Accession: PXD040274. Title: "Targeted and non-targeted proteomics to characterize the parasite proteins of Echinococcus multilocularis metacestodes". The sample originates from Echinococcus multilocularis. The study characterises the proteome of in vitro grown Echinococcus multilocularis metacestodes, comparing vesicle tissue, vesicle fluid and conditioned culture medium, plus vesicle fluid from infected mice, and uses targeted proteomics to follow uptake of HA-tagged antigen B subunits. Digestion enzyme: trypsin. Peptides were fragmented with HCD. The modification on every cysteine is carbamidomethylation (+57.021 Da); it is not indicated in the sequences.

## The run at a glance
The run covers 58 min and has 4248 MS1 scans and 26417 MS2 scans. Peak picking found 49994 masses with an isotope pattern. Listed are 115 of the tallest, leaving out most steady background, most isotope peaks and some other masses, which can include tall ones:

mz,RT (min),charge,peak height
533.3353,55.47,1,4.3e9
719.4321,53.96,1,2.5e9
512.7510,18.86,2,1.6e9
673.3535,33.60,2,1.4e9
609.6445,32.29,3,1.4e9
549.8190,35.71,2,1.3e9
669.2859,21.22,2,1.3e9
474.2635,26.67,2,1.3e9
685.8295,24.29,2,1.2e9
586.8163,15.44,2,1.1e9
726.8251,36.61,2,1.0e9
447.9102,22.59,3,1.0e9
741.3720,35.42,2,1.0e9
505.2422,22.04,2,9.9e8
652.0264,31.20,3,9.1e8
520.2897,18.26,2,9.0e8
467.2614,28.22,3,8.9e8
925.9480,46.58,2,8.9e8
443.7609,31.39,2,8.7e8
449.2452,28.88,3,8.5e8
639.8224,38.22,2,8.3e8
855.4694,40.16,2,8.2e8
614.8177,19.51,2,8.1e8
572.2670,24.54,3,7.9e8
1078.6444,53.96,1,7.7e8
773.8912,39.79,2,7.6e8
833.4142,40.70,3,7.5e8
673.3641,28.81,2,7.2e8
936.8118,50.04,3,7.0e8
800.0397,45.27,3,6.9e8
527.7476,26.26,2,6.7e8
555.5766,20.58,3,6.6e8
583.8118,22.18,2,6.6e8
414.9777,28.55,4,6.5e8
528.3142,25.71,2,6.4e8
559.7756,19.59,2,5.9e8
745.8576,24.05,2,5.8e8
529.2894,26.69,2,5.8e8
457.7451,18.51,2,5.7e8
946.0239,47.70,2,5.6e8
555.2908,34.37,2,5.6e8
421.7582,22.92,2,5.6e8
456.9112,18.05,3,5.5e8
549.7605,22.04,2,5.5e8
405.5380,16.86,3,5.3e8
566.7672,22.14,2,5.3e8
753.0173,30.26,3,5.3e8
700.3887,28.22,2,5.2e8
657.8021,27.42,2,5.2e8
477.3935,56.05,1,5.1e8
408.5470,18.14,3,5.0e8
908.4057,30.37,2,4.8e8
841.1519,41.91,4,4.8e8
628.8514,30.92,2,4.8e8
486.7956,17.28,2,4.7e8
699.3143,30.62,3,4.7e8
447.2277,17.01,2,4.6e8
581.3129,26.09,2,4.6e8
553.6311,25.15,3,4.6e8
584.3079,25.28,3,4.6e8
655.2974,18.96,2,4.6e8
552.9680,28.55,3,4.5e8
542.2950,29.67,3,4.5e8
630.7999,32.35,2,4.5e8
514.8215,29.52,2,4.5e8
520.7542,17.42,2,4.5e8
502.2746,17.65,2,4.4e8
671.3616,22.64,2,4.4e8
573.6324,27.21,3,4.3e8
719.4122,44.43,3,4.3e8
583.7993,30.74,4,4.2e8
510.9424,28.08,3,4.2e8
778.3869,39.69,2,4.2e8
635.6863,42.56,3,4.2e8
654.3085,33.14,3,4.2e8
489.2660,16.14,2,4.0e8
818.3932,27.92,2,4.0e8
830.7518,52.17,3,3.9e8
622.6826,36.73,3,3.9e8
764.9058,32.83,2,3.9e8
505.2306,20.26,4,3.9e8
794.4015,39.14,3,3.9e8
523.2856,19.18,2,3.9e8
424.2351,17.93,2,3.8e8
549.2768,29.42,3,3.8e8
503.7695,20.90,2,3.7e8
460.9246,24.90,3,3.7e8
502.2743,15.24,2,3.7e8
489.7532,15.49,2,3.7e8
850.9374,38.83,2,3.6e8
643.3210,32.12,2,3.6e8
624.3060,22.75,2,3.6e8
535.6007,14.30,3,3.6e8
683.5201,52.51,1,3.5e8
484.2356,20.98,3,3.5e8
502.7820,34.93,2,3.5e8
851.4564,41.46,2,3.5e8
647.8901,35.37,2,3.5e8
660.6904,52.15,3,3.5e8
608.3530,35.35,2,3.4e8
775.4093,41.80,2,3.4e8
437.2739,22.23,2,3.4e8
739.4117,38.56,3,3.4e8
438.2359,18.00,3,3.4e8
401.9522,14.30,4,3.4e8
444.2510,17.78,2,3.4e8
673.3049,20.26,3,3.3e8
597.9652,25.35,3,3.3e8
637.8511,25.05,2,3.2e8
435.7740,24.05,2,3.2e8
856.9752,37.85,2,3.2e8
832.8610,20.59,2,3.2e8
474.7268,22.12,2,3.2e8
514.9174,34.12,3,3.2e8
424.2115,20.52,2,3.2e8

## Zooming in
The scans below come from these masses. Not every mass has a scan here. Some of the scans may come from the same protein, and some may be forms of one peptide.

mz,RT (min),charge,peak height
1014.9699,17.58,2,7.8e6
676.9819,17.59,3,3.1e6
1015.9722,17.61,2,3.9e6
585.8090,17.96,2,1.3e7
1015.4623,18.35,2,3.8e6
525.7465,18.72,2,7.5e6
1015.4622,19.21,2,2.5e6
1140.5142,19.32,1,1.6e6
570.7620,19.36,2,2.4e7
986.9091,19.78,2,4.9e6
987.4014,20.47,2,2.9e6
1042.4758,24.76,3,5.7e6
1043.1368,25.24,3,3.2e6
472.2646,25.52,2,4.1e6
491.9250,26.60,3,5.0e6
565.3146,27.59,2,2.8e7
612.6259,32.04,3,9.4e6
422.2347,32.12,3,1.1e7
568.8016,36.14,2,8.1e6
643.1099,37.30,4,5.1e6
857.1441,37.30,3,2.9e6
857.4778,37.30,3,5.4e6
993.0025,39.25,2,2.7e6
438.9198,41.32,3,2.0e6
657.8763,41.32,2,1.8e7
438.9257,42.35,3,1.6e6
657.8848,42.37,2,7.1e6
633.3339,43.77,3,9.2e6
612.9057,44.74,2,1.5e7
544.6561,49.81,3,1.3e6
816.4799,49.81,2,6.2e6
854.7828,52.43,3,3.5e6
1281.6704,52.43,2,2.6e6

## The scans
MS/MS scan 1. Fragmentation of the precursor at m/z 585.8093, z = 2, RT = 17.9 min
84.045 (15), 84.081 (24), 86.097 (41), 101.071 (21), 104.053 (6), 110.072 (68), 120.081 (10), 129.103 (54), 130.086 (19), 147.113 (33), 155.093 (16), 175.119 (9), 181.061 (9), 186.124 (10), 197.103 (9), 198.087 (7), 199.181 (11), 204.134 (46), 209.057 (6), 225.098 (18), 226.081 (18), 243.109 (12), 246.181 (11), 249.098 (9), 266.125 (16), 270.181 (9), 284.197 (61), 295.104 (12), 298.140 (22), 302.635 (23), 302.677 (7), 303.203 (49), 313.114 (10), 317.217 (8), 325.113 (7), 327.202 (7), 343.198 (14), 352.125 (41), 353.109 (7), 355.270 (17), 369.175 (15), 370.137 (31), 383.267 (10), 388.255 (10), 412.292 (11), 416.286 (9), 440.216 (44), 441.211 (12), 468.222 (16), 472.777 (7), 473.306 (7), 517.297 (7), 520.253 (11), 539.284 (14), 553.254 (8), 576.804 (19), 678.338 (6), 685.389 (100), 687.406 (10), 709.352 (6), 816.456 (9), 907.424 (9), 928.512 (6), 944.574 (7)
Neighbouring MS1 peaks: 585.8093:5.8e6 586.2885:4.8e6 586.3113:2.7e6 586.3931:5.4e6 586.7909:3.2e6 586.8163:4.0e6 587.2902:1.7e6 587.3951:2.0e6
Leading candidate: QNSGVPAEAAVK (0.99)
Fragment matches: {"84.045": "immonium E-H2O", "84.081": "immonium K-NH3", "101.071": "a1", "129.103": "y1-H2O", "130.086": "y1-NH3", "147.113": "y1", "225.098": "b2-H2O", "226.081": "b2-NH3", "243.109": "b2", "246.181": "y2", "298.140": "internal PAE", "313.114": "b3-NH3", "317.217": "y3", "343.198": "y7++", "369.175": "internal PAEA", "370.137": "b4-NH3", "388.255": "y4", "440.216": "internal PAEAA", "468.222": "b5-H2O", "517.297": "y5", "539.284": "internal PAEAAV", "576.804": "precursor-H2O++", "685.389": "y7", "907.424": "b10-H2O", "928.512": "y10"}

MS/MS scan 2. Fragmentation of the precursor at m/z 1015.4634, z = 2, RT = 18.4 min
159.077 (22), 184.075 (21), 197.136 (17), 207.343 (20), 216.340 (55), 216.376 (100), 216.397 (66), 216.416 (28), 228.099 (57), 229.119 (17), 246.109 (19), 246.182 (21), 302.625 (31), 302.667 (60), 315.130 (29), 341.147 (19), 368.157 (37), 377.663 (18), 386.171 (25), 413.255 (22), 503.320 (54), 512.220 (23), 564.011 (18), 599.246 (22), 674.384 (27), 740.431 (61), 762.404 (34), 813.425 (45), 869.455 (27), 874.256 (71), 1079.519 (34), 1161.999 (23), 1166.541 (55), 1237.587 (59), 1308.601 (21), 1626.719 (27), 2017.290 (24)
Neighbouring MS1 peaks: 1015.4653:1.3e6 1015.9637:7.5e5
Leading candidate: SSASASSGSAASSTESGN[+0.9840]GSLVK (0.70)
Fragment matches: {"228.099": "b3-H2O", "246.109": "b3", "246.182": "y2", "315.130": "b4-H2O", "386.171": "b5-H2O", "503.320": "y5", "762.404": "y8", "1079.519": "y11", "1166.541": "y12", "1237.587": "y13", "1626.719": "y18"}

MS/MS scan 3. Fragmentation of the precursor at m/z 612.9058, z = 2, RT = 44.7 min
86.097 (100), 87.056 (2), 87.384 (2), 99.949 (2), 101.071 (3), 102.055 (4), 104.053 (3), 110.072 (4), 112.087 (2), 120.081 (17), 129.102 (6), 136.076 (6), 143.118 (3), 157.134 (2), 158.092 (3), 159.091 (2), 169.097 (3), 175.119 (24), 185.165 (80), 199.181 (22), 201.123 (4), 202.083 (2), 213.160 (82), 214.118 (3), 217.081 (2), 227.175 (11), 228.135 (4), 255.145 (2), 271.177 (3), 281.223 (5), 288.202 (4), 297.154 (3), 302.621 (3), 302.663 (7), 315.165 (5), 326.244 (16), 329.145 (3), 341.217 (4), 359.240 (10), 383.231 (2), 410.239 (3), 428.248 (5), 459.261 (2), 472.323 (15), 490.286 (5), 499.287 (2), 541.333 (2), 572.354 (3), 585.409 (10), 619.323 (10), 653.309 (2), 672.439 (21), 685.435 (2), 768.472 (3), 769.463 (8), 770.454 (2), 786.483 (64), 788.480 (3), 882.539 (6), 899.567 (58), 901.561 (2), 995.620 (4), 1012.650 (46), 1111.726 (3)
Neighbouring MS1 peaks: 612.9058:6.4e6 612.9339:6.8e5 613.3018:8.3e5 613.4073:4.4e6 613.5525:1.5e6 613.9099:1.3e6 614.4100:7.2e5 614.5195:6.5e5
Leading candidate: LVILNSLIALR (0.99)
Fragment matches: {"86.097": "immonium L/I", "87.056": "immonium N", "112.087": "immonium R-NH3", "158.092": "y1-NH3", "175.119": "y1", "185.165": "a2", "199.181": "internal IL-CO", "201.123": "internal SL", "202.083": "internal NS", "213.160": "b2", "227.175": "internal IL", "228.135": "internal LN", "271.177": "y2-NH3", "288.202": "y2", "297.154": "internal LNS-H2O", "315.165": "internal LNS", "326.244": "b3", "341.217": "internal ILN", "359.240": "y3", "428.248": "internal ILNS", "472.323": "y4", "585.409": "y5", "672.439": "y6", "768.472": "y7-H2O", "769.463": "y7-NH3", "786.483": "y7", "882.539": "y8-NH3", "899.567": "y8", "995.620": "y9-NH3", "1012.650": "y9", "1111.726": "y10"}

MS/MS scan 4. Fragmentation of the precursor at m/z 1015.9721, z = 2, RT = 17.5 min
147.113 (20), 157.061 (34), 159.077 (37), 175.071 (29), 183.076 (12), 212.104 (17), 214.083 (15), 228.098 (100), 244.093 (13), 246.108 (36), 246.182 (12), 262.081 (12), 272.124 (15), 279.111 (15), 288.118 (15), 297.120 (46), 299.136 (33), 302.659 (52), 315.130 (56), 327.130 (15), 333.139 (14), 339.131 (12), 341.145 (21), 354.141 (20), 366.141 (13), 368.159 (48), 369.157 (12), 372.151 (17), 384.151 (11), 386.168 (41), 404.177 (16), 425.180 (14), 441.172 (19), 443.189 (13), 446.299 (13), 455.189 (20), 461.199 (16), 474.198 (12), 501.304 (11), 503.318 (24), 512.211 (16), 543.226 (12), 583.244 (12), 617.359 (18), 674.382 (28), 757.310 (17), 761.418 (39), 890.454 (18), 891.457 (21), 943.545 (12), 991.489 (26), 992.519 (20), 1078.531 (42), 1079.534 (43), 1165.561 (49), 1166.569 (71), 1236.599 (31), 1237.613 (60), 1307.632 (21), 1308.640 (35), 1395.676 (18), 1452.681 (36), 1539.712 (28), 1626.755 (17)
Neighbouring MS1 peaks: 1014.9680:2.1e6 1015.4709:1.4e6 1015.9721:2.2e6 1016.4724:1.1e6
Leading candidate: SSASASSGSAASSTESGNGSLVK picked at isotope +2 (0.99)
Fragment matches: {"147.113": "y1", "157.061": "b2-H2O", "159.077": "internal SA", "175.071": "b2", "228.098": "b3-H2O", "246.108": "b3", "246.182": "y2", "315.130": "b4-H2O", "333.139": "b4", "386.168": "b5-H2O", "404.177": "b5", "446.299": "y4", "503.318": "y5", "617.359": "y6", "674.382": "y7", "761.418": "y8", "890.454": "y9", "891.457": "y9 M+1", "1078.531": "y11", "1079.534": "y11 M+1", "1165.561": "y12", "1166.569": "y12 M+1", "1236.599": "y13", "1237.613": "y13 M+1", "1307.632": "y14", "1308.640": "y14 M+1"}

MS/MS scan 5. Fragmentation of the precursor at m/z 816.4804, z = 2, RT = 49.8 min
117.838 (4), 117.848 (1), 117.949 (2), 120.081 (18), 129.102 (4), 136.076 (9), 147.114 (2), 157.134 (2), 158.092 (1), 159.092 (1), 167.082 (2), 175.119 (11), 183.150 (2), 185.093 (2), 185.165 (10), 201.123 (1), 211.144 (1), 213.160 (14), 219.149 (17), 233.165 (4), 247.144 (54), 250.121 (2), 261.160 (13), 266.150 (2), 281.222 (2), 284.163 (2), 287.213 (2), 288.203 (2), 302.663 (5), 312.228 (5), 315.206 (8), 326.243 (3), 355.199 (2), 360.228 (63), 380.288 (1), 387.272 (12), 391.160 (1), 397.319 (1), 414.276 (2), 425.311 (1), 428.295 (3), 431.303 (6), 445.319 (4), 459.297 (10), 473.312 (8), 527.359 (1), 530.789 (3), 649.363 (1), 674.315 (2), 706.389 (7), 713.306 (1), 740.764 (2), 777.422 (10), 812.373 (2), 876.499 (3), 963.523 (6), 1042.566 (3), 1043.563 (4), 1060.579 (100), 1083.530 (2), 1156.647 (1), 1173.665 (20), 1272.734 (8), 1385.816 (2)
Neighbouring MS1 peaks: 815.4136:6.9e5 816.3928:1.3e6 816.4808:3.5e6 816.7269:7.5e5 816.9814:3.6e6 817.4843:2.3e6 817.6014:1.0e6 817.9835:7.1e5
Leading candidate: VFLVLPSVAGFDVLR (0.99)
Fragment matches: {"120.081": "immonium F", "158.092": "y1-NH3", "167.082": "internal PS-H2O", "175.119": "y1", "183.150": "internal LP-CO", "185.093": "internal PS", "185.165": "internal LV-CO", "211.144": "internal LP", "213.160": "internal LV", "219.149": "a2", "233.165": "internal FL-CO", "247.144": "b2", "261.160": "internal FL", "266.150": "internal PSV-H2O", "284.163": "internal PSV", "288.203": "y2", "326.243": "internal LVL", "355.199": "internal PSVA", "360.228": "b3", "387.272": "y3", "391.160": "internal AGFD", "431.303": "a4", "459.297": "b4", "473.312": "internal FLVL", "530.789": "y10++", "649.363": "y5", "706.389": "y6", "777.422": "y7", "876.499": "y8", "963.523": "y9", "1042.566": "y10-H2O", "1043.563": "y10-H2O M+1", "1060.579": "y10", "1173.665": "y11", "1272.734": "y12", "1385.816": "y13"}

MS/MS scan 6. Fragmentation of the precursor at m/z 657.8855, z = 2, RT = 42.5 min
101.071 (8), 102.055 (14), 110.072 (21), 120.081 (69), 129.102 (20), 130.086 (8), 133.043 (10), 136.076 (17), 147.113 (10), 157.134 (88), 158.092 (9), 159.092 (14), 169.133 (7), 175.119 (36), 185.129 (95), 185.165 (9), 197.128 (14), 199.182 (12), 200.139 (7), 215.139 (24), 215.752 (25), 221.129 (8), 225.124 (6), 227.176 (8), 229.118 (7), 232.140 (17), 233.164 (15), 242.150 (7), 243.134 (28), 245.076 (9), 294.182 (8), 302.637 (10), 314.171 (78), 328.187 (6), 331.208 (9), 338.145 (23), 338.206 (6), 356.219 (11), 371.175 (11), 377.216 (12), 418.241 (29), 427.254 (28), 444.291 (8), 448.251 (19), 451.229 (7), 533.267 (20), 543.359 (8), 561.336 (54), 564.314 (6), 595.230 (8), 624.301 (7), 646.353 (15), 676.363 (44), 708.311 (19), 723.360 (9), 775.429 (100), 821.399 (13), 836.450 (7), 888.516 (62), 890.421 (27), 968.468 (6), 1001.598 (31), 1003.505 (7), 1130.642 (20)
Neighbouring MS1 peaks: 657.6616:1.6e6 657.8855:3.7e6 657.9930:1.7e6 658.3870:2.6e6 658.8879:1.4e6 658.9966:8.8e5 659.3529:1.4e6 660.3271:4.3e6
Leading candidate: ALELIVDLATTR (0.99)
Fragment matches: {"102.055": "immonium E", "157.134": "a2", "158.092": "y1-NH3", "175.119": "y1", "185.129": "b2", "199.182": "internal LI-CO", "215.139": "internal LE-CO", "225.124": "internal LE-H2O", "227.176": "internal LI", "229.118": "internal DL", "243.134": "internal LE", "314.171": "b3", "328.187": "internal IVD", "338.206": "internal LEL-H2O", "356.219": "internal LEL", "377.216": "y3", "427.254": "b4", "448.251": "y4", "561.336": "y5", "676.363": "y6", "775.429": "y7", "888.516": "y8", "1001.598": "y9", "1130.642": "y10"}
Probably mixed in: EHAPCLIFIDEIDSVGR [z=3] - y2 232.140, y3 331.208, b3 338.145, y4 418.241, y5 533.267, b5 595.230, y6 646.353, b6 708.311, b7 821.399, y8 890.421, b8 968.468, y9 1003.505

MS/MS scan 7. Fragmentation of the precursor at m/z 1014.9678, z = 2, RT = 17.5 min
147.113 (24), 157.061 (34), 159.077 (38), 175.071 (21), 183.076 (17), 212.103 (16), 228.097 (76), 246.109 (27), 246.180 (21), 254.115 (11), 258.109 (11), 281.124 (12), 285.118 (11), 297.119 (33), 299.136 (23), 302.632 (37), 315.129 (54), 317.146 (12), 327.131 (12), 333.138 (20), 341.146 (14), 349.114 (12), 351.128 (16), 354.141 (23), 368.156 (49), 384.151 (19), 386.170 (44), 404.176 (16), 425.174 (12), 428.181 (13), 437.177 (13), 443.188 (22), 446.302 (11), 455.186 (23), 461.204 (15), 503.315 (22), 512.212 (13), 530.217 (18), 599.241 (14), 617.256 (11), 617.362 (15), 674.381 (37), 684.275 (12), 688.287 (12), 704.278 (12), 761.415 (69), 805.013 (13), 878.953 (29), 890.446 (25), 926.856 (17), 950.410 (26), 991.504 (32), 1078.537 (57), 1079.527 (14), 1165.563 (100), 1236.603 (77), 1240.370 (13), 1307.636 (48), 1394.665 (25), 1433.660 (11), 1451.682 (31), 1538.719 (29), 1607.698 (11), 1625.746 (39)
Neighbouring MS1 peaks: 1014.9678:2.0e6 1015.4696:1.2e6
Leading candidate: SSASASSGSAASSTESGNGSLVK (0.99)
Fragment matches: {"147.113": "y1", "157.061": "b2-H2O", "159.077": "internal SA", "175.071": "b2", "228.097": "b3-H2O", "246.109": "b3", "246.180": "y2", "315.129": "b4-H2O", "317.146": "internal SASA", "333.138": "b4", "386.170": "b5-H2O", "404.176": "b5", "446.302": "y4", "503.315": "y5", "617.256": "b8-H2O", "617.362": "y6", "674.381": "y7", "704.278": "b9-H2O", "761.415": "y8", "890.446": "y9", "991.504": "y10", "1078.537": "y11", "1165.563": "y12", "1236.603": "y13", "1307.636": "y14", "1394.665": "y15", "1433.660": "y16-H2O", "1451.682": "y16", "1538.719": "y17", "1625.746": "y18"}

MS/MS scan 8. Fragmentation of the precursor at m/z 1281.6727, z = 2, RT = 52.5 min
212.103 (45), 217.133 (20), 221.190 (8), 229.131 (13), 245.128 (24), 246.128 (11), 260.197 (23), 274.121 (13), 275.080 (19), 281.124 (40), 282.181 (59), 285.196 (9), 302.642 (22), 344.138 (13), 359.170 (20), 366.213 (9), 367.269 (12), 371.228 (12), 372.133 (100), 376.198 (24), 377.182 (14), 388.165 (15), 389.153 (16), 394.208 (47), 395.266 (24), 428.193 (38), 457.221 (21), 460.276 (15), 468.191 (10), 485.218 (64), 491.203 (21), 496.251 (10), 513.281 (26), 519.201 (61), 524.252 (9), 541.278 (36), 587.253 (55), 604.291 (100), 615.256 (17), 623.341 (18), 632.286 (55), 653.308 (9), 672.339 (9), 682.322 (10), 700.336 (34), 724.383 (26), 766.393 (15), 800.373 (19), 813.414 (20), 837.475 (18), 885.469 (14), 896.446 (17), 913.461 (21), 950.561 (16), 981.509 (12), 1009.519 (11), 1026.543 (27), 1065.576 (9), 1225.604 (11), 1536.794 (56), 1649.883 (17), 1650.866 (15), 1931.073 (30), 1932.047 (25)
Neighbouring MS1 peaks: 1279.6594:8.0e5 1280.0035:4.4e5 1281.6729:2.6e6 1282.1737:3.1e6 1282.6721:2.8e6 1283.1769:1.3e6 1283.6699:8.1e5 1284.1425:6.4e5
Leading candidate: FPNCLPAILPTLCDILTYAELK (0.99)
Fragment matches: {"217.133": "a2", "245.128": "b2", "260.197": "y2", "282.181": "internal LPA", "359.170": "b3", "371.228": "y3-H2O", "372.133": "internal PNC", "388.165": "internal NCL", "395.266": "internal LPAI", "460.276": "y4", "485.218": "internal PNCL", "519.201": "b4", "587.253": "internal PTLCD", "604.291": "a5", "615.256": "b5-NH3", "623.341": "y5", "632.286": "b5", "653.308": "internal PNCLPA", "700.336": "internal PTLCDI", "724.383": "y6", "800.373": "b7", "837.475": "y7", "885.469": "a8", "913.461": "b8", "950.561": "y8", "1009.519": "b9-NH3", "1026.543": "b9", "1065.576": "y9", "1225.604": "y10", "1536.794": "y13", "1649.883": "y14", "1931.073": "y17"}

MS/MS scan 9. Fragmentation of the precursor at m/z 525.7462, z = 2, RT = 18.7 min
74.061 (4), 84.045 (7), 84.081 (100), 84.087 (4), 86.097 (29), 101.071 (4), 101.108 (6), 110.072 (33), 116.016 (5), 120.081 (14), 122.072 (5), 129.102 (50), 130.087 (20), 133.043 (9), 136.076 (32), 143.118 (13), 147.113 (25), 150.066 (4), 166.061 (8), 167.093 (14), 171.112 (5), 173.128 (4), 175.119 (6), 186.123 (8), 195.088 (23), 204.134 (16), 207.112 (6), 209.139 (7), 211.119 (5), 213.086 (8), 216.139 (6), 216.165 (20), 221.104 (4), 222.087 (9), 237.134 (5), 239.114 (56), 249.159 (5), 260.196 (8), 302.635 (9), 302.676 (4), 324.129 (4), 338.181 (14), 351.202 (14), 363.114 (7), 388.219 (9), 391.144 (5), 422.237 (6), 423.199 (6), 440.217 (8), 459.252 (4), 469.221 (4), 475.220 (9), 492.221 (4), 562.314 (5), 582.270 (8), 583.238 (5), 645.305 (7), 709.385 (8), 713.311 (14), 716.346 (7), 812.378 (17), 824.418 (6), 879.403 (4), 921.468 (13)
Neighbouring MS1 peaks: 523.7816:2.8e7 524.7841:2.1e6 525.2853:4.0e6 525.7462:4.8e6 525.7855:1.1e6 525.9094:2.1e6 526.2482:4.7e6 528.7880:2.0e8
Leading candidate: THVMCAFGK (0.99)
Fragment matches: {"74.061": "a1", "84.081": "immonium K-NH3", "101.108": "immonium K", "110.072": "immonium H", "120.081": "immonium F", "129.102": "y1-H2O", "130.087": "y1-NH3", "133.043": "immonium C(cam)", "147.113": "y1", "186.123": "y2-H2O", "204.134": "y2", "211.119": "a2", "221.104": "b2-H2O", "239.114": "b2", "338.181": "b3", "351.202": "y3", "363.114": "internal MCA", "391.144": "internal VMC", "422.237": "y4", "469.221": "b4", "475.220": "y8++", "582.270": "y5", "713.311": "y6", "812.378": "y7"}

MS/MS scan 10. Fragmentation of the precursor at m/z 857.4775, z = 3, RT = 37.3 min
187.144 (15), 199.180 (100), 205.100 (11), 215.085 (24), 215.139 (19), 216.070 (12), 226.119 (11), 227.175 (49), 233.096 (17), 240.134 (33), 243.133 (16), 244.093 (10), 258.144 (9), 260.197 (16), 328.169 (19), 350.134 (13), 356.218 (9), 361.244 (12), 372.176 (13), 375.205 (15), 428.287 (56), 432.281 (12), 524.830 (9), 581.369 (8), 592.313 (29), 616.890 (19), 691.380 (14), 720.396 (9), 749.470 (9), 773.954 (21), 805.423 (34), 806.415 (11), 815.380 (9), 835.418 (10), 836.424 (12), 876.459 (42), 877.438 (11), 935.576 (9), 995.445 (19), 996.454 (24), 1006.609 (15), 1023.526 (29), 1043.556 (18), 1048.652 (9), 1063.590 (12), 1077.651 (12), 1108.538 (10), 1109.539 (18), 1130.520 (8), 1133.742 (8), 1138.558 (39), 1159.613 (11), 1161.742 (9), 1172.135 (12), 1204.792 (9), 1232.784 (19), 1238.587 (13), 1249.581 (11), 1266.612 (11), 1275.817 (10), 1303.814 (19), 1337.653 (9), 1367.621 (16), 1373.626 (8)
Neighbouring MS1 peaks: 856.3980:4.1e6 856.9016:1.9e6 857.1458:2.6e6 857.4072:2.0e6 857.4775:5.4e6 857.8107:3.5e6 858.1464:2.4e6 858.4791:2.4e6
Leading candidate: LIEKPRPITLAAQDFANVCATIK picked at isotope +1 (0.99)
Fragment matches: {"187.144": "internal IT-CO", "199.180": "a2", "215.139": "internal IT", "227.175": "b2", "240.134": "internal EK-H2O", "243.133": "internal IE", "244.093": "internal QD", "258.144": "internal EK", "260.197": "y2", "356.218": "b3", "361.244": "y3", "432.281": "y4", "524.830": "b9++", "581.369": "b5", "592.313": "y5", "616.890": "b11++", "691.380": "y6", "773.954": "b14++", "805.423": "y7", "876.459": "y8", "1023.526": "y9", "1043.556": "y19++", "1048.652": "b9", "1133.742": "a10", "1138.558": "y10", "1161.742": "b10", "1172.135": "y21++", "1232.784": "b11", "1249.581": "y11-NH3", "1266.612": "y11", "1275.817": "a12", "1303.814": "b12", "1337.653": "y12"}

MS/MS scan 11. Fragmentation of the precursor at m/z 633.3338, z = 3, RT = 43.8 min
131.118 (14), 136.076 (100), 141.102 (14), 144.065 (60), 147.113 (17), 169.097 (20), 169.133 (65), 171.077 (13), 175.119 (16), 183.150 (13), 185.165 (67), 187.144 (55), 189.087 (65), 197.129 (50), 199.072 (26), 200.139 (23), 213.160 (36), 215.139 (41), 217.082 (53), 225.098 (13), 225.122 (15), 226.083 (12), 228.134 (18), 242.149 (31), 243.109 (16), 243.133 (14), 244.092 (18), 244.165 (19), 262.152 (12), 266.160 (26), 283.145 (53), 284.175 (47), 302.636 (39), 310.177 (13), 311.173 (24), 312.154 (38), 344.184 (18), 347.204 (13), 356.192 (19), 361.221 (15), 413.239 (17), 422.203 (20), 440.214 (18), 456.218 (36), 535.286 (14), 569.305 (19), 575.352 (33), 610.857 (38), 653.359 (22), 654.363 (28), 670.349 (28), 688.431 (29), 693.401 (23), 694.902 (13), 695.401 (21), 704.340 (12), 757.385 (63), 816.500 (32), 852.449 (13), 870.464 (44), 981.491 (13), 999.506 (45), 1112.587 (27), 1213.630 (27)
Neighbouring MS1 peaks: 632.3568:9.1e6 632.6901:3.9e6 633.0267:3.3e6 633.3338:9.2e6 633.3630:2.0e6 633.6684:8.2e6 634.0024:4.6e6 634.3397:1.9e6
Leading candidate: DTLQNLTLELSTLGDHK (0.99)
Fragment matches: {"147.113": "y1", "189.087": "a2", "199.072": "b2-H2O", "217.082": "b2", "266.160": "y2-H2O", "284.175": "y2", "312.154": "b3-H2O", "356.192": "internal LQN", "440.214": "b4-H2O", "456.218": "y4", "569.305": "y5", "670.349": "y6", "757.385": "y7", "852.449": "y8-H2O", "870.464": "y8", "981.491": "y9-H2O", "999.506": "y9", "1112.587": "y10", "1213.630": "y11"}

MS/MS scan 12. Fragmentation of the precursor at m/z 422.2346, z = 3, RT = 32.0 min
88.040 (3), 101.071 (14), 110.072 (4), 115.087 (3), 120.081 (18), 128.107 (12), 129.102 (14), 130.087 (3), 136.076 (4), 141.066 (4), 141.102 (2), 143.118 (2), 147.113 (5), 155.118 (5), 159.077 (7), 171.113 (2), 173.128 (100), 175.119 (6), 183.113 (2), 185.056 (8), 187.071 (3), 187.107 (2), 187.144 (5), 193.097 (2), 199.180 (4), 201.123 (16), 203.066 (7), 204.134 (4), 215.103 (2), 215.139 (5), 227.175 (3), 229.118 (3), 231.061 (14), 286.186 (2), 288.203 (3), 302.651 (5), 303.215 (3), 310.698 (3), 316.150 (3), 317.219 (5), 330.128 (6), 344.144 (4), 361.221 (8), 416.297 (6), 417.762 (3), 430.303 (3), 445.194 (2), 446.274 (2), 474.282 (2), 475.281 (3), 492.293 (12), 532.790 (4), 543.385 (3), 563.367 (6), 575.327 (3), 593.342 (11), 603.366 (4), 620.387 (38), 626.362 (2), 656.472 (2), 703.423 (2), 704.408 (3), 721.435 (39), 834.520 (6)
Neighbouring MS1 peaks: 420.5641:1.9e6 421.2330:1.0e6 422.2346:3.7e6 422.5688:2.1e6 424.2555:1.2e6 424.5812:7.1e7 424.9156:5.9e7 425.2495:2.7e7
Leading candidate: TVDDLTGFLRK (0.99)
Fragment matches: {"88.040": "immonium D", "120.081": "immonium F", "129.102": "y1-H2O", "130.087": "y1-NH3", "141.066": "internal TG-H2O", "147.113": "y1", "159.077": "internal TG", "173.128": "a2", "183.113": "b2-H2O", "187.107": "internal VD-CO", "187.144": "internal LT-CO", "201.123": "b2", "203.066": "internal DD-CO", "215.103": "internal VD", "215.139": "internal LT", "229.118": "internal DL", "231.061": "internal DD", "286.186": "y2-NH3", "303.215": "y2", "310.698": "y5++", "316.150": "b3", "330.128": "internal VDD", "344.144": "internal DDL", "361.221": "y6++", "416.297": "y3", "417.762": "y7++", "445.194": "internal DDLT", "474.282": "internal GFLR", "475.281": "y8++", "532.790": "y9++", "563.367": "y4", "603.366": "y5-NH3", "620.387": "y5", "703.423": "y6-H2O", "704.408": "y6-NH3", "721.435": "y6", "834.520": "y7"}

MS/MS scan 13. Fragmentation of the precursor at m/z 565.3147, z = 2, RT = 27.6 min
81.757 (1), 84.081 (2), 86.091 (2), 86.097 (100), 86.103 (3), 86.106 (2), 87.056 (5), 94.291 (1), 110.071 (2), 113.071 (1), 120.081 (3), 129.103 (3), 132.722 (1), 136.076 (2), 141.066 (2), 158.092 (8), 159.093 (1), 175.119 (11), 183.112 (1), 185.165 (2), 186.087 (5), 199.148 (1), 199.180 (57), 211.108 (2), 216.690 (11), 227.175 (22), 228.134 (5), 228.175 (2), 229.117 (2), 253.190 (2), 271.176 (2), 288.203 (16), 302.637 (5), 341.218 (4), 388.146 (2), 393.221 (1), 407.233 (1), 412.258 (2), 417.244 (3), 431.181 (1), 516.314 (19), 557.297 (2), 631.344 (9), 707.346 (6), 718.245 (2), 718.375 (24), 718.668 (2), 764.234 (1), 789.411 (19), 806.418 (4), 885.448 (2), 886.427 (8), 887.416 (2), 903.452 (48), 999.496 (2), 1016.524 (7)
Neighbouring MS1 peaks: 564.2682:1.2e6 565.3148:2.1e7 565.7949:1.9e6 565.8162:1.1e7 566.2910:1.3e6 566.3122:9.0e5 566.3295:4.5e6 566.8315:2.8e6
Leading candidate: ILNASDVELR (0.99)
Fragment matches: {"86.097": "immonium L/I", "87.056": "immonium N", "158.092": "y1-NH3", "175.119": "y1", "186.087": "internal NA", "199.180": "a2", "211.108": "internal VE-H2O", "227.175": "b2", "228.134": "internal LN", "229.117": "internal VE", "271.176": "y2-NH3", "288.203": "y2", "341.218": "b3", "388.146": "internal NASD", "412.258": "b4", "417.244": "y3", "516.314": "y4", "631.344": "y5", "718.375": "y6", "789.411": "y7", "885.448": "y8-H2O", "886.427": "y8-NH3", "903.452": "y8"}

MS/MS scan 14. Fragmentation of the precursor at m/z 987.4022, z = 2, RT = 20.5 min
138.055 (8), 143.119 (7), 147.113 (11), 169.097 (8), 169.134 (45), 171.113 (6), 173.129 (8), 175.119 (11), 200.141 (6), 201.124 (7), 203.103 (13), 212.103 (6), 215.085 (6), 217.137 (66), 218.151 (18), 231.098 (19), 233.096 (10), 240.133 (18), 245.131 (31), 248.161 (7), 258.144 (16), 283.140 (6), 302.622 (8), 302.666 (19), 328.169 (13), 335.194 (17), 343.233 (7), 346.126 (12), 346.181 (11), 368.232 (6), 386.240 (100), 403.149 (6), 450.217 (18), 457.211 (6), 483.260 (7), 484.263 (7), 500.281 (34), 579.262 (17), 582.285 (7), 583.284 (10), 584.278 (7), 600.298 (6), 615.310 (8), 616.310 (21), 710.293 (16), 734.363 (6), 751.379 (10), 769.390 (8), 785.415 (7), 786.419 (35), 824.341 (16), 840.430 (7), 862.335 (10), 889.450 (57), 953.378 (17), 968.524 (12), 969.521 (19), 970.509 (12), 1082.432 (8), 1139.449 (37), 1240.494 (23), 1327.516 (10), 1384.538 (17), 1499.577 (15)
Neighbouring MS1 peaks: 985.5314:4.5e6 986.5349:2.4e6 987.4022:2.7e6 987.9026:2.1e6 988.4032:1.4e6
Leading candidate: IMTEN[+0.9840]GSTGEENMEDSTK (0.90)
Fragment matches: {"147.113": "y1", "217.137": "a2", "245.131": "b2", "248.161": "y2", "328.169": "b3-H2O", "335.194": "y3", "346.126": "internal TEN[+0.9840]", "346.181": "b3", "450.217": "y4", "457.211": "b4-H2O", "579.262": "y5", "710.293": "y6", "824.341": "y7", "953.378": "y8", "1082.432": "y9", "1139.449": "y10", "1240.494": "y11", "1327.516": "y12", "1384.538": "y13", "1499.577": "y14"}

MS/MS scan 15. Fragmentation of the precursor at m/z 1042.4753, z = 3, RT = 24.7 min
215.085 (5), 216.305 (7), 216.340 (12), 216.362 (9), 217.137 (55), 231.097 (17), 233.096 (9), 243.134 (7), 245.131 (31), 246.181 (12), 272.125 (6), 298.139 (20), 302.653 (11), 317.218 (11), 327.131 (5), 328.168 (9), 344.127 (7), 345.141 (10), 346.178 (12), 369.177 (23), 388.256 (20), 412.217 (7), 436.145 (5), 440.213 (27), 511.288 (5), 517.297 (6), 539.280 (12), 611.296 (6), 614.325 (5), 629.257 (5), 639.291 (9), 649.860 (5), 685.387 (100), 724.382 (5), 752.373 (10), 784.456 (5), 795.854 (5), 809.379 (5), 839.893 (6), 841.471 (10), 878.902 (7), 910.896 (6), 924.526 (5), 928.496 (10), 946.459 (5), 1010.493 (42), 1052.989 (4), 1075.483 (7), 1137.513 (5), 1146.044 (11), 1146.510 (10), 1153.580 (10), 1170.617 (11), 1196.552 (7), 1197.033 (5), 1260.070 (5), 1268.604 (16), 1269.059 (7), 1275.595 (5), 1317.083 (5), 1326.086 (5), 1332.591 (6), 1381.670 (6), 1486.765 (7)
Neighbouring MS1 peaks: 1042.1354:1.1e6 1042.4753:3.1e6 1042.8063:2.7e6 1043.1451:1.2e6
Leading candidate: IMTENGSTGEENMEDSTKQNSGVPAEAAVK picked at isotope +1 (0.75) / IMTEN[+0.9840]GSTGEENMEDSTKQNSGVPAEAAVK (0.15)
Deamidation and a 13C precursor both add about 1 Da.
Fragment matches (best match): {"215.085": "internal MT-H2O", "217.137": "a2", "231.097": "internal TE", "233.096": "internal MT", "245.131": "b2", "246.181": "y2", "272.125": "internal AEA", "298.139": "internal PAE", "317.218": "y3", "327.131": "internal TEN-H2O", "328.168": "b3-H2O", "345.141": "internal TEN", "346.178": "b3", "369.177": "internal PAEA", "388.256": "y4", "440.213": "internal PAEAA", "517.297": "y5", "539.280": "internal PAEAAV", "629.257": "b6-NH3", "649.860": "y13++", "685.387": "y7", "784.456": "y8", "841.471": "y9", "928.496": "y10", "1052.989": "y20++", "1137.513": "y22-NH3++", "1146.044": "y22++", "1153.580": "y12-NH3", "1170.617": "y12", "1196.552": "y23++", "1260.070": "y25-NH3++", "1269.059": "b24++", "1317.083": "y26-NH3++", "1486.765": "y15"}

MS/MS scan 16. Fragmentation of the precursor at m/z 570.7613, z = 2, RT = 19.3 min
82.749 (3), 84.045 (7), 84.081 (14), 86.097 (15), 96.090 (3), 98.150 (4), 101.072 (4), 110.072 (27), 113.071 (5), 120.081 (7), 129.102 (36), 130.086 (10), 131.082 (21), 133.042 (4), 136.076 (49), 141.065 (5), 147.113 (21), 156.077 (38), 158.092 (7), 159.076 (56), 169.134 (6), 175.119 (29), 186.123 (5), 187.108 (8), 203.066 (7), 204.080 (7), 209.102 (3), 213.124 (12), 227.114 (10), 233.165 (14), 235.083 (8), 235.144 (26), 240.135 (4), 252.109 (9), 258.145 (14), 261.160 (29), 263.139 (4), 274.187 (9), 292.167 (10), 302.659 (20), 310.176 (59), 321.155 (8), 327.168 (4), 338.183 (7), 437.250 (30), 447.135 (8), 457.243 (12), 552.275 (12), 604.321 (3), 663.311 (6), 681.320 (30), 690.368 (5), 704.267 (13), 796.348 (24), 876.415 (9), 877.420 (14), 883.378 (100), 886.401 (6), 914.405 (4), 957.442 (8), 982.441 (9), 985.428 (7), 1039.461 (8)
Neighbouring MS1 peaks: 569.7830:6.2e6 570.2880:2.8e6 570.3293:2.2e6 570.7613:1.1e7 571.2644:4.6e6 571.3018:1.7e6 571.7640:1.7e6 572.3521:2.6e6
Leading candidate: TGVSDEDVYR (0.99)
Fragment matches: {"84.045": "immonium E-H2O", "131.082": "a2", "136.076": "immonium Y", "141.065": "b2-H2O", "158.092": "y1-NH3", "159.076": "b2", "175.119": "y1", "187.108": "internal VS", "203.066": "internal SD", "235.144": "internal VY-CO", "240.135": "b3-H2O", "258.145": "b3", "263.139": "internal VY", "321.155": "y2-NH3", "327.168": "b4-H2O", "338.183": "y2", "437.250": "y3", "447.135": "internal SDED", "552.275": "y4", "663.311": "y5-H2O", "681.320": "y5", "704.267": "b7", "796.348": "y6", "883.378": "y7", "982.441": "y8", "1039.461": "y9"}

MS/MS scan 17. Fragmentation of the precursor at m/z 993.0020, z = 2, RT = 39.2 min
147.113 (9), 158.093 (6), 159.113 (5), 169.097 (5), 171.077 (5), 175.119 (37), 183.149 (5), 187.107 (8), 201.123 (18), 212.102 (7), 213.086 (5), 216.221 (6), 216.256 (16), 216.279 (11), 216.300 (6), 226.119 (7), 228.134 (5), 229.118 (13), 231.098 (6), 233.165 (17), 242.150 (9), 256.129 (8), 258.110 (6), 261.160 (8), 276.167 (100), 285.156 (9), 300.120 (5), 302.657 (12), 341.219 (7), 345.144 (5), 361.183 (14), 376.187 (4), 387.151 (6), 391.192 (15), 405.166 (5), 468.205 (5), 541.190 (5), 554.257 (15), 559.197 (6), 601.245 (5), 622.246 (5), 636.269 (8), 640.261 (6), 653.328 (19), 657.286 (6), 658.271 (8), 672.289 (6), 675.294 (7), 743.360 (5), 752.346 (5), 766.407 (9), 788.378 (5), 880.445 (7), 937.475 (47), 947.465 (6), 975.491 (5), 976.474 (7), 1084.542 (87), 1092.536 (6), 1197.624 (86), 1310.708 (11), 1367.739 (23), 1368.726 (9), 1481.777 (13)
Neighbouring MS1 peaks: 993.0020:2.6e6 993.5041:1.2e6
Leading candidate: VSSTENGIIFGNIVYDTR (0.99)
Fragment matches: {"158.093": "y1-NH3", "159.113": "a2", "169.097": "b2-H2O", "175.119": "y1", "187.107": "b2", "213.086": "internal TE-H2O", "228.134": "internal NI", "231.098": "internal TE", "233.165": "internal IF-CO", "256.129": "b3-H2O", "261.160": "internal IF", "276.167": "y2", "285.156": "internal NGI", "391.192": "y3", "554.257": "y4", "601.245": "b6-NH3", "653.328": "y5", "657.286": "b7-H2O", "658.271": "b7-NH3", "675.294": "b7", "766.407": "y6", "788.378": "b8", "880.445": "y7", "937.475": "y8", "1084.542": "y9", "1197.624": "y10", "1310.708": "y11", "1367.739": "y12", "1481.777": "y13"}

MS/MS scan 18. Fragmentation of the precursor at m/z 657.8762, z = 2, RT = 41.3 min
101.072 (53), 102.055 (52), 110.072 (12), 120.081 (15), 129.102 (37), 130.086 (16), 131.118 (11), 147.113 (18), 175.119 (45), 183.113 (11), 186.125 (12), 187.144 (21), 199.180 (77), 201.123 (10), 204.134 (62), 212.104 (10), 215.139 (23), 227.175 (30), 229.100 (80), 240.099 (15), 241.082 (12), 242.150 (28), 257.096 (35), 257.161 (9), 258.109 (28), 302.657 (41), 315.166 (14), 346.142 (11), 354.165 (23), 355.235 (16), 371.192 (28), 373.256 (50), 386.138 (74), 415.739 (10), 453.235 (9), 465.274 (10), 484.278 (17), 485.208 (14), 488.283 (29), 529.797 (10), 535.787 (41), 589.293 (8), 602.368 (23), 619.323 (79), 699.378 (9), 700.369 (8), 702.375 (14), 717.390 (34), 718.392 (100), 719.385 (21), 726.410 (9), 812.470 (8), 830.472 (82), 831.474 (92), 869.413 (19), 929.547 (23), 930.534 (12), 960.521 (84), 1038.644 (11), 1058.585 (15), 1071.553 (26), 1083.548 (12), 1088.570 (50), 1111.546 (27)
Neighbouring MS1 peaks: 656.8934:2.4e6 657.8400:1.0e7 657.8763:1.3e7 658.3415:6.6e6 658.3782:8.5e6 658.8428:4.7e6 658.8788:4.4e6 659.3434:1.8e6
Leading candidate: ILQELVMDVVR (0.99)
Fragment matches: {"101.072": "immonium Q", "102.055": "immonium E", "175.119": "y1", "199.180": "a2", "227.175": "b2", "257.161": "y2-NH3", "346.142": "internal VMD", "355.235": "b3", "371.192": "internal LQE", "373.256": "y3", "484.278": "b4", "488.283": "y4", "535.787": "y9-H2O++", "619.323": "y5", "718.392": "y6", "831.474": "y7", "960.521": "y8", "1071.553": "y9-NH3", "1088.570": "y9"}

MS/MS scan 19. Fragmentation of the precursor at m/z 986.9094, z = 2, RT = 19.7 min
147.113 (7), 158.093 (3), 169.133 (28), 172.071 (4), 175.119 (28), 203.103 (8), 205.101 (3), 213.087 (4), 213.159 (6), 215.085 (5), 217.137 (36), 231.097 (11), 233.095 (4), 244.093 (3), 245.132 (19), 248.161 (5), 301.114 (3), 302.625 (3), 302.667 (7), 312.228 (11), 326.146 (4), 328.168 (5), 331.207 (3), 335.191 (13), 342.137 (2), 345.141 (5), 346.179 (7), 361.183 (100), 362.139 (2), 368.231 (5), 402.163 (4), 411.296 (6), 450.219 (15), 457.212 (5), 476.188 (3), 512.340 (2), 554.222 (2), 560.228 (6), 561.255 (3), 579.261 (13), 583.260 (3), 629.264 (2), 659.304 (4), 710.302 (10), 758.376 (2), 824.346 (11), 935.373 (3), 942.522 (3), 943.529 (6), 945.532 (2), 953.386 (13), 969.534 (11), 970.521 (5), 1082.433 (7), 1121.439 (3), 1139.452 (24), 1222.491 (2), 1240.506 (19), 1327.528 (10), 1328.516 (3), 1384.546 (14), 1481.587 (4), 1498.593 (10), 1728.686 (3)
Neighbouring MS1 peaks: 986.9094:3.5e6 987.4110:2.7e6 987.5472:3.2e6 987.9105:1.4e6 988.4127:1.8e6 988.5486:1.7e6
Relative to scan 14, the neutral mass is about 0.99 Da lighter. The peaks in common include scan 14's y6, y7, y8, y9, y10, y11, y12 and y13. Shifted by that mass: that scan's y14 to 1498.593.
Leading candidate: IMTENGSTGEENMEDSTK (0.99)
Fragment matches: {"147.113": "y1", "172.071": "internal NG", "203.103": "internal TE-CO", "205.101": "internal MT-CO", "213.087": "internal TE-H2O", "215.085": "internal MT-H2O", "217.137": "a2", "231.097": "internal TE", "233.095": "internal MT", "244.093": "internal EN", "245.132": "b2", "248.161": "y2", "301.114": "internal ENG", "328.168": "b3-H2O", "335.191": "y3", "345.141": "internal TEN", "346.179": "b3", "362.139": "internal MTE", "402.163": "internal TENG", "450.219": "y4", "457.212": "b4-H2O", "561.255": "y5-H2O", "579.261": "y5", "629.264": "b6-NH3", "710.302": "y6", "824.346": "y7", "935.373": "y8-H2O", "953.386": "y8", "1082.433": "y9", "1121.439": "y10-H2O", "1139.452": "y10", "1222.491": "y11-H2O", "1240.506": "y11", "1327.528": "y12", "1384.546": "y13", "1498.593": "y14", "1728.686": "y16"}

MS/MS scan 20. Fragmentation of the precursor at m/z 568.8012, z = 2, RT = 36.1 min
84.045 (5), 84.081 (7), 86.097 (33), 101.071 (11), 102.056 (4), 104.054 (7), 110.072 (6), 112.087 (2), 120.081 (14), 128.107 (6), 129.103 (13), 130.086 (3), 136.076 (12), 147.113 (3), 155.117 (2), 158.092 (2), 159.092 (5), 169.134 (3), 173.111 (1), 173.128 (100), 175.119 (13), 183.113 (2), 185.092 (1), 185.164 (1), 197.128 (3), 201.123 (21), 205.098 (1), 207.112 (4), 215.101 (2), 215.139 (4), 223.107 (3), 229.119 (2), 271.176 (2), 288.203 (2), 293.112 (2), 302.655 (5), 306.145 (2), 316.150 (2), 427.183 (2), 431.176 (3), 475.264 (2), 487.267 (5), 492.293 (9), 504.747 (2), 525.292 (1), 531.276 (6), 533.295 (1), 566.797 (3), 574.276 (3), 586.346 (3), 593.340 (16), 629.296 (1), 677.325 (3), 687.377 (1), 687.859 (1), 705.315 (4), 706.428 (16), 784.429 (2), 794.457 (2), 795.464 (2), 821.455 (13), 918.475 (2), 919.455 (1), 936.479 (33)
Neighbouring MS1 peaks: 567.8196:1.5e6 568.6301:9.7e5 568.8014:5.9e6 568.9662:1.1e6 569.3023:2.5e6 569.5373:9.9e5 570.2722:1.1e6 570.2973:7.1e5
Against scan 12, the neutral mass is about 128.09 Da lighter. The peaks in common include that scan's b2 and b3. Shifted by that mass: that scan's y2 to 175.119 (y1 here), y3 to 288.203 (y2 here), y5 to 492.293 (y4 here), y6 to 593.340 (y5 here), y7 to 706.428 (y6 here).
Leading candidate: TVDDLTGFLR (0.99)
Fragment matches: {"86.097": "immonium L/I", "112.087": "immonium R-NH3", "120.081": "immonium F", "158.092": "y1-NH3", "173.128": "a2", "175.119": "y1", "183.113": "b2-H2O", "197.128": "internal LT-H2O", "201.123": "b2", "205.098": "internal GF", "215.101": "internal VD", "215.139": "internal LT", "229.119": "internal DL", "271.176": "y2-NH3", "288.203": "y2", "306.145": "internal TGF", "316.150": "b3", "431.176": "b4", "475.264": "y4-NH3", "492.293": "y4", "593.340": "y5", "706.428": "y6", "821.455": "y7", "918.475": "y8-H2O", "919.455": "y8-NH3", "936.479": "y8"}

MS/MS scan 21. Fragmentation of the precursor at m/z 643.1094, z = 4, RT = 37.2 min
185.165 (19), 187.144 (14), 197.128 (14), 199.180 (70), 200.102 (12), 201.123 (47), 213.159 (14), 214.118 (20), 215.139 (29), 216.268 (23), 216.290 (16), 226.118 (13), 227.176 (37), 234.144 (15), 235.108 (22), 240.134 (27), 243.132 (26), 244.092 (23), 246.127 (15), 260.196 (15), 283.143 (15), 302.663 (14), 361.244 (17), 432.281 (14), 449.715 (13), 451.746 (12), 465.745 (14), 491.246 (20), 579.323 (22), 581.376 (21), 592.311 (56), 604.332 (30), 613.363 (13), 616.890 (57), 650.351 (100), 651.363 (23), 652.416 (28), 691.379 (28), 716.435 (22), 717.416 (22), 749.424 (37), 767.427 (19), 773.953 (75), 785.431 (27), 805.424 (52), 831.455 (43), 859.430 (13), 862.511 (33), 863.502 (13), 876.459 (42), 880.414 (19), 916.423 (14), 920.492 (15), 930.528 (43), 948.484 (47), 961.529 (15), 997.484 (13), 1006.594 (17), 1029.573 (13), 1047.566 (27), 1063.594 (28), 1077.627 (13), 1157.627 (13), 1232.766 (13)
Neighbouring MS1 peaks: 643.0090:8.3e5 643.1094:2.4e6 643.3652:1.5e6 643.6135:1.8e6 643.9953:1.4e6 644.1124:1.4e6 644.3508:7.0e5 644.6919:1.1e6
Leading candidate: LIEKPRPITLAAQDFANVCATIK (0.99)
Fragment matches: {"199.180": "a2", "227.176": "b2", "234.144": "b4-NH3++", "260.196": "y2", "361.244": "y3", "432.281": "y4", "592.311": "y5", "616.890": "b11++", "691.379": "y6", "716.435": "b13++", "773.953": "b14++", "805.424": "y7", "859.430": "y8-NH3", "876.459": "y8", "1232.766": "b11"}

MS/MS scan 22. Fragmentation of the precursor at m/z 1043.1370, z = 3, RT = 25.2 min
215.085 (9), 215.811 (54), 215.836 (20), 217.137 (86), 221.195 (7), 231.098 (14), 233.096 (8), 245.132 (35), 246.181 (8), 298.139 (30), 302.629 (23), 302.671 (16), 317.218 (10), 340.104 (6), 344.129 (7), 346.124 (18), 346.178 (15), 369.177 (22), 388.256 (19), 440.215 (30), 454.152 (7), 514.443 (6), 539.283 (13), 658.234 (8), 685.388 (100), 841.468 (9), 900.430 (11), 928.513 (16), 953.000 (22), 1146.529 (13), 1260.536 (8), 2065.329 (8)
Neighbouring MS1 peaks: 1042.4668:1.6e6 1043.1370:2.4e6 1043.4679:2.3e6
Leading candidate: IMTENGSTGEENMEDSTKQN[+0.9840]SGVPAEAAVK picked at isotope +2 (0.35) / IMTENGSTGEEN[+0.9840]MEDSTKQNSGVPAEAAVK picked at isotope +2 (0.25) / IMTEN[+0.9840]GSTGEENMEDSTKQNSGVPAEAAVK picked at isotope +2 (0.20) / IMTENGSTGEENMEDSTKQ[+0.9840]NSGVPAEAAVK picked at isotope +2 (0.05)
Fragment matches (best match): {"215.085": "internal MT-H2O", "217.137": "a2", "231.098": "internal TE", "233.096": "internal MT", "245.132": "b2", "246.181": "y2", "298.139": "internal PAE", "317.218": "y3", "346.178": "b3", "369.177": "internal PAEA", "388.256": "y4", "440.215": "internal PAEAA", "539.283": "internal PAEAAV", "685.388": "y7", "928.513": "y10", "1146.529": "y22++", "1260.536": "b24-H2O++"}

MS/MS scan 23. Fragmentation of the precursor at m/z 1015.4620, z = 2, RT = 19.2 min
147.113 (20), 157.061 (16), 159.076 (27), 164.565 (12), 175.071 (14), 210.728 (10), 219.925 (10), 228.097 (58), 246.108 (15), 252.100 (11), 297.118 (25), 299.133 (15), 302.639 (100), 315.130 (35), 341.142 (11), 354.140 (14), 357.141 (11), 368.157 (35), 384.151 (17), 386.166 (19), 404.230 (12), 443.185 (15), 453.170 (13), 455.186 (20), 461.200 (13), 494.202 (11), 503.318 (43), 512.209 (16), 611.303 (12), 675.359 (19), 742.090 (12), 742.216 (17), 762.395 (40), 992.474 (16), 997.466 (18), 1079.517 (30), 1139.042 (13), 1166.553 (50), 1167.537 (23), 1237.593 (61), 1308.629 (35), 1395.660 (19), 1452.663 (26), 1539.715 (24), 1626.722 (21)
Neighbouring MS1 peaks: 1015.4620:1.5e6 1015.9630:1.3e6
Compared with scan 7, the neutral mass is about 0.99 Da heavier. Shared peaks include that scan's b2, b3, y1 and y5. Moved by the same mass: scan 7's y7 to 675.359, y8 to 762.395, y10 to 992.474, y11 to 1079.517, y12 to 1166.553.
Leading candidate: SSASASSGSAASSTESGN[+0.9840]GSLVK (0.98)
Fragment matches: {"147.113": "y1", "157.061": "b2-H2O", "159.076": "internal SA", "175.071": "b2", "228.097": "b3-H2O", "246.108": "b3", "315.130": "b4-H2O", "386.166": "b5-H2O", "503.318": "y5", "675.359": "y7", "762.395": "y8", "992.474": "y10", "1079.517": "y11", "1166.553": "y12", "1237.593": "y13", "1308.629": "y14", "1395.660": "y15", "1452.663": "y16", "1539.715": "y17", "1626.722": "y18"}

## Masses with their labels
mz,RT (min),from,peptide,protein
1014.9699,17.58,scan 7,SSASASSGSAASSTESGNGSLVK,Coatomer subunit beta (A0A068Y5X9)
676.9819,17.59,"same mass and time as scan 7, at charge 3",SSASASSGSAASSTESGNGSLVK,Coatomer subunit beta (A0A068Y5X9)
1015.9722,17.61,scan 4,SSASASSGSAASSTESGNGSLVK picked at isotope +2,Coatomer subunit beta (A0A068Y5X9)
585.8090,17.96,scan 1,QNSGVPAEAAVK,Coatomer subunit beta (A0A068Y5X9)
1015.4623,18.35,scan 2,SSASASSGSAASSTESGN[+0.9840]GSLVK (uncertain),"Coatomer subunit beta (A0A068Y5X9), if the peptide is right"
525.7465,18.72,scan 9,THVMCAFGK,Coatomer subunit beta (A0A068Y5X9)
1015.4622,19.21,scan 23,SSASASSGSAASSTESGN[+0.9840]GSLVK,Coatomer subunit beta (A0A068Y5X9)
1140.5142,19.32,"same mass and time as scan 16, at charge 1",TGVSDEDVYR,Coatomer subunit beta (A0A068Y5X9)
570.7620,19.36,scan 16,TGVSDEDVYR,Coatomer subunit beta (A0A068Y5X9)
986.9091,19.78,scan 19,IMTENGSTGEENMEDSTK,Coatomer subunit beta (A0A068Y5X9)
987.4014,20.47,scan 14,IMTEN[+0.9840]GSTGEENMEDSTK,Coatomer subunit beta (A0A068Y5X9)
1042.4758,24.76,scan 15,IMTENGSTGEENMEDSTKQNSGVPAEAAVK picked at isotope +1 (uncertain),Coatomer subunit beta (A0A068Y5X9)
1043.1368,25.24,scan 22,IMTENGSTGEENMEDSTKQN[+0.9840]SGVPAEAAVK picked at isotope +2 (uncertain),Coatomer subunit beta (A0A068Y5X9)
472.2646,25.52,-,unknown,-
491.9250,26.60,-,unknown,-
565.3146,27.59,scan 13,ILNASDVELR,Coatomer subunit beta (A0A068Y5X9)
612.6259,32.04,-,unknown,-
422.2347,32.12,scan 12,TVDDLTGFLRK,Coatomer subunit beta (A0A068Y5X9)
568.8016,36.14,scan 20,TVDDLTGFLR,Coatomer subunit beta (A0A068Y5X9)
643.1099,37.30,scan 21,LIEKPRPITLAAQDFANVCATIK,Coatomer subunit beta (A0A068Y5X9)
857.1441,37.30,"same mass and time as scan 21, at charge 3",LIEKPRPITLAAQDFANVCATIK,Coatomer subunit beta (A0A068Y5X9)
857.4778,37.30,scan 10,LIEKPRPITLAAQDFANVCATIK picked at isotope +1,Coatomer subunit beta (A0A068Y5X9)
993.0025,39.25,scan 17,VSSTENGIIFGNIVYDTR,Coatomer subunit beta (A0A068Y5X9)
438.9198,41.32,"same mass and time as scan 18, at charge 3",ILQELVMDVVR,Coatomer subunit beta (A0A068Y5X9)
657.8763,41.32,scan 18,ILQELVMDVVR,Coatomer subunit beta (A0A068Y5X9)
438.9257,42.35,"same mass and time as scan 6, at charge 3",ALELIVDLATTR,Coatomer subunit beta (A0A068Y5X9)
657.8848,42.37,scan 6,ALELIVDLATTR,Coatomer subunit beta (A0A068Y5X9)
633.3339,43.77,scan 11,DTLQNLTLELSTLGDHK,Coatomer subunit beta (A0A068Y5X9)
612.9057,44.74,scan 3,LVILNSLIALR,Coatomer subunit beta (A0A068Y5X9)
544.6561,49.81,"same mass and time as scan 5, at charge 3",VFLVLPSVAGFDVLR,Coatomer subunit beta (A0A068Y5X9)
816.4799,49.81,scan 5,VFLVLPSVAGFDVLR,Coatomer subunit beta (A0A068Y5X9)
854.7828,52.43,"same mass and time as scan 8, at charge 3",FPNCLPAILPTLCDILTYAELK,Coatomer subunit beta (A0A068Y5X9)
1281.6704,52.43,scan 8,FPNCLPAILPTLCDILTYAELK,Coatomer subunit beta (A0A068Y5X9)

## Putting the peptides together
- Scans 1, 3, 4, 5, 6, 7, 8, 9, 10, 11, 12, 13, 14, 15, 16, 17, 18, 19, 20, 21, 22 and 23: 17 peptides of Coatomer subunit beta (EmuJ_000777200, A0A068Y5X9). These scans cover residues 301-311, 317-337, 340-362, 367-399, 413-434, 464-478, 518-547, 667-675 and 797-854 of its 1024 residues. Scan 2 may belong here too.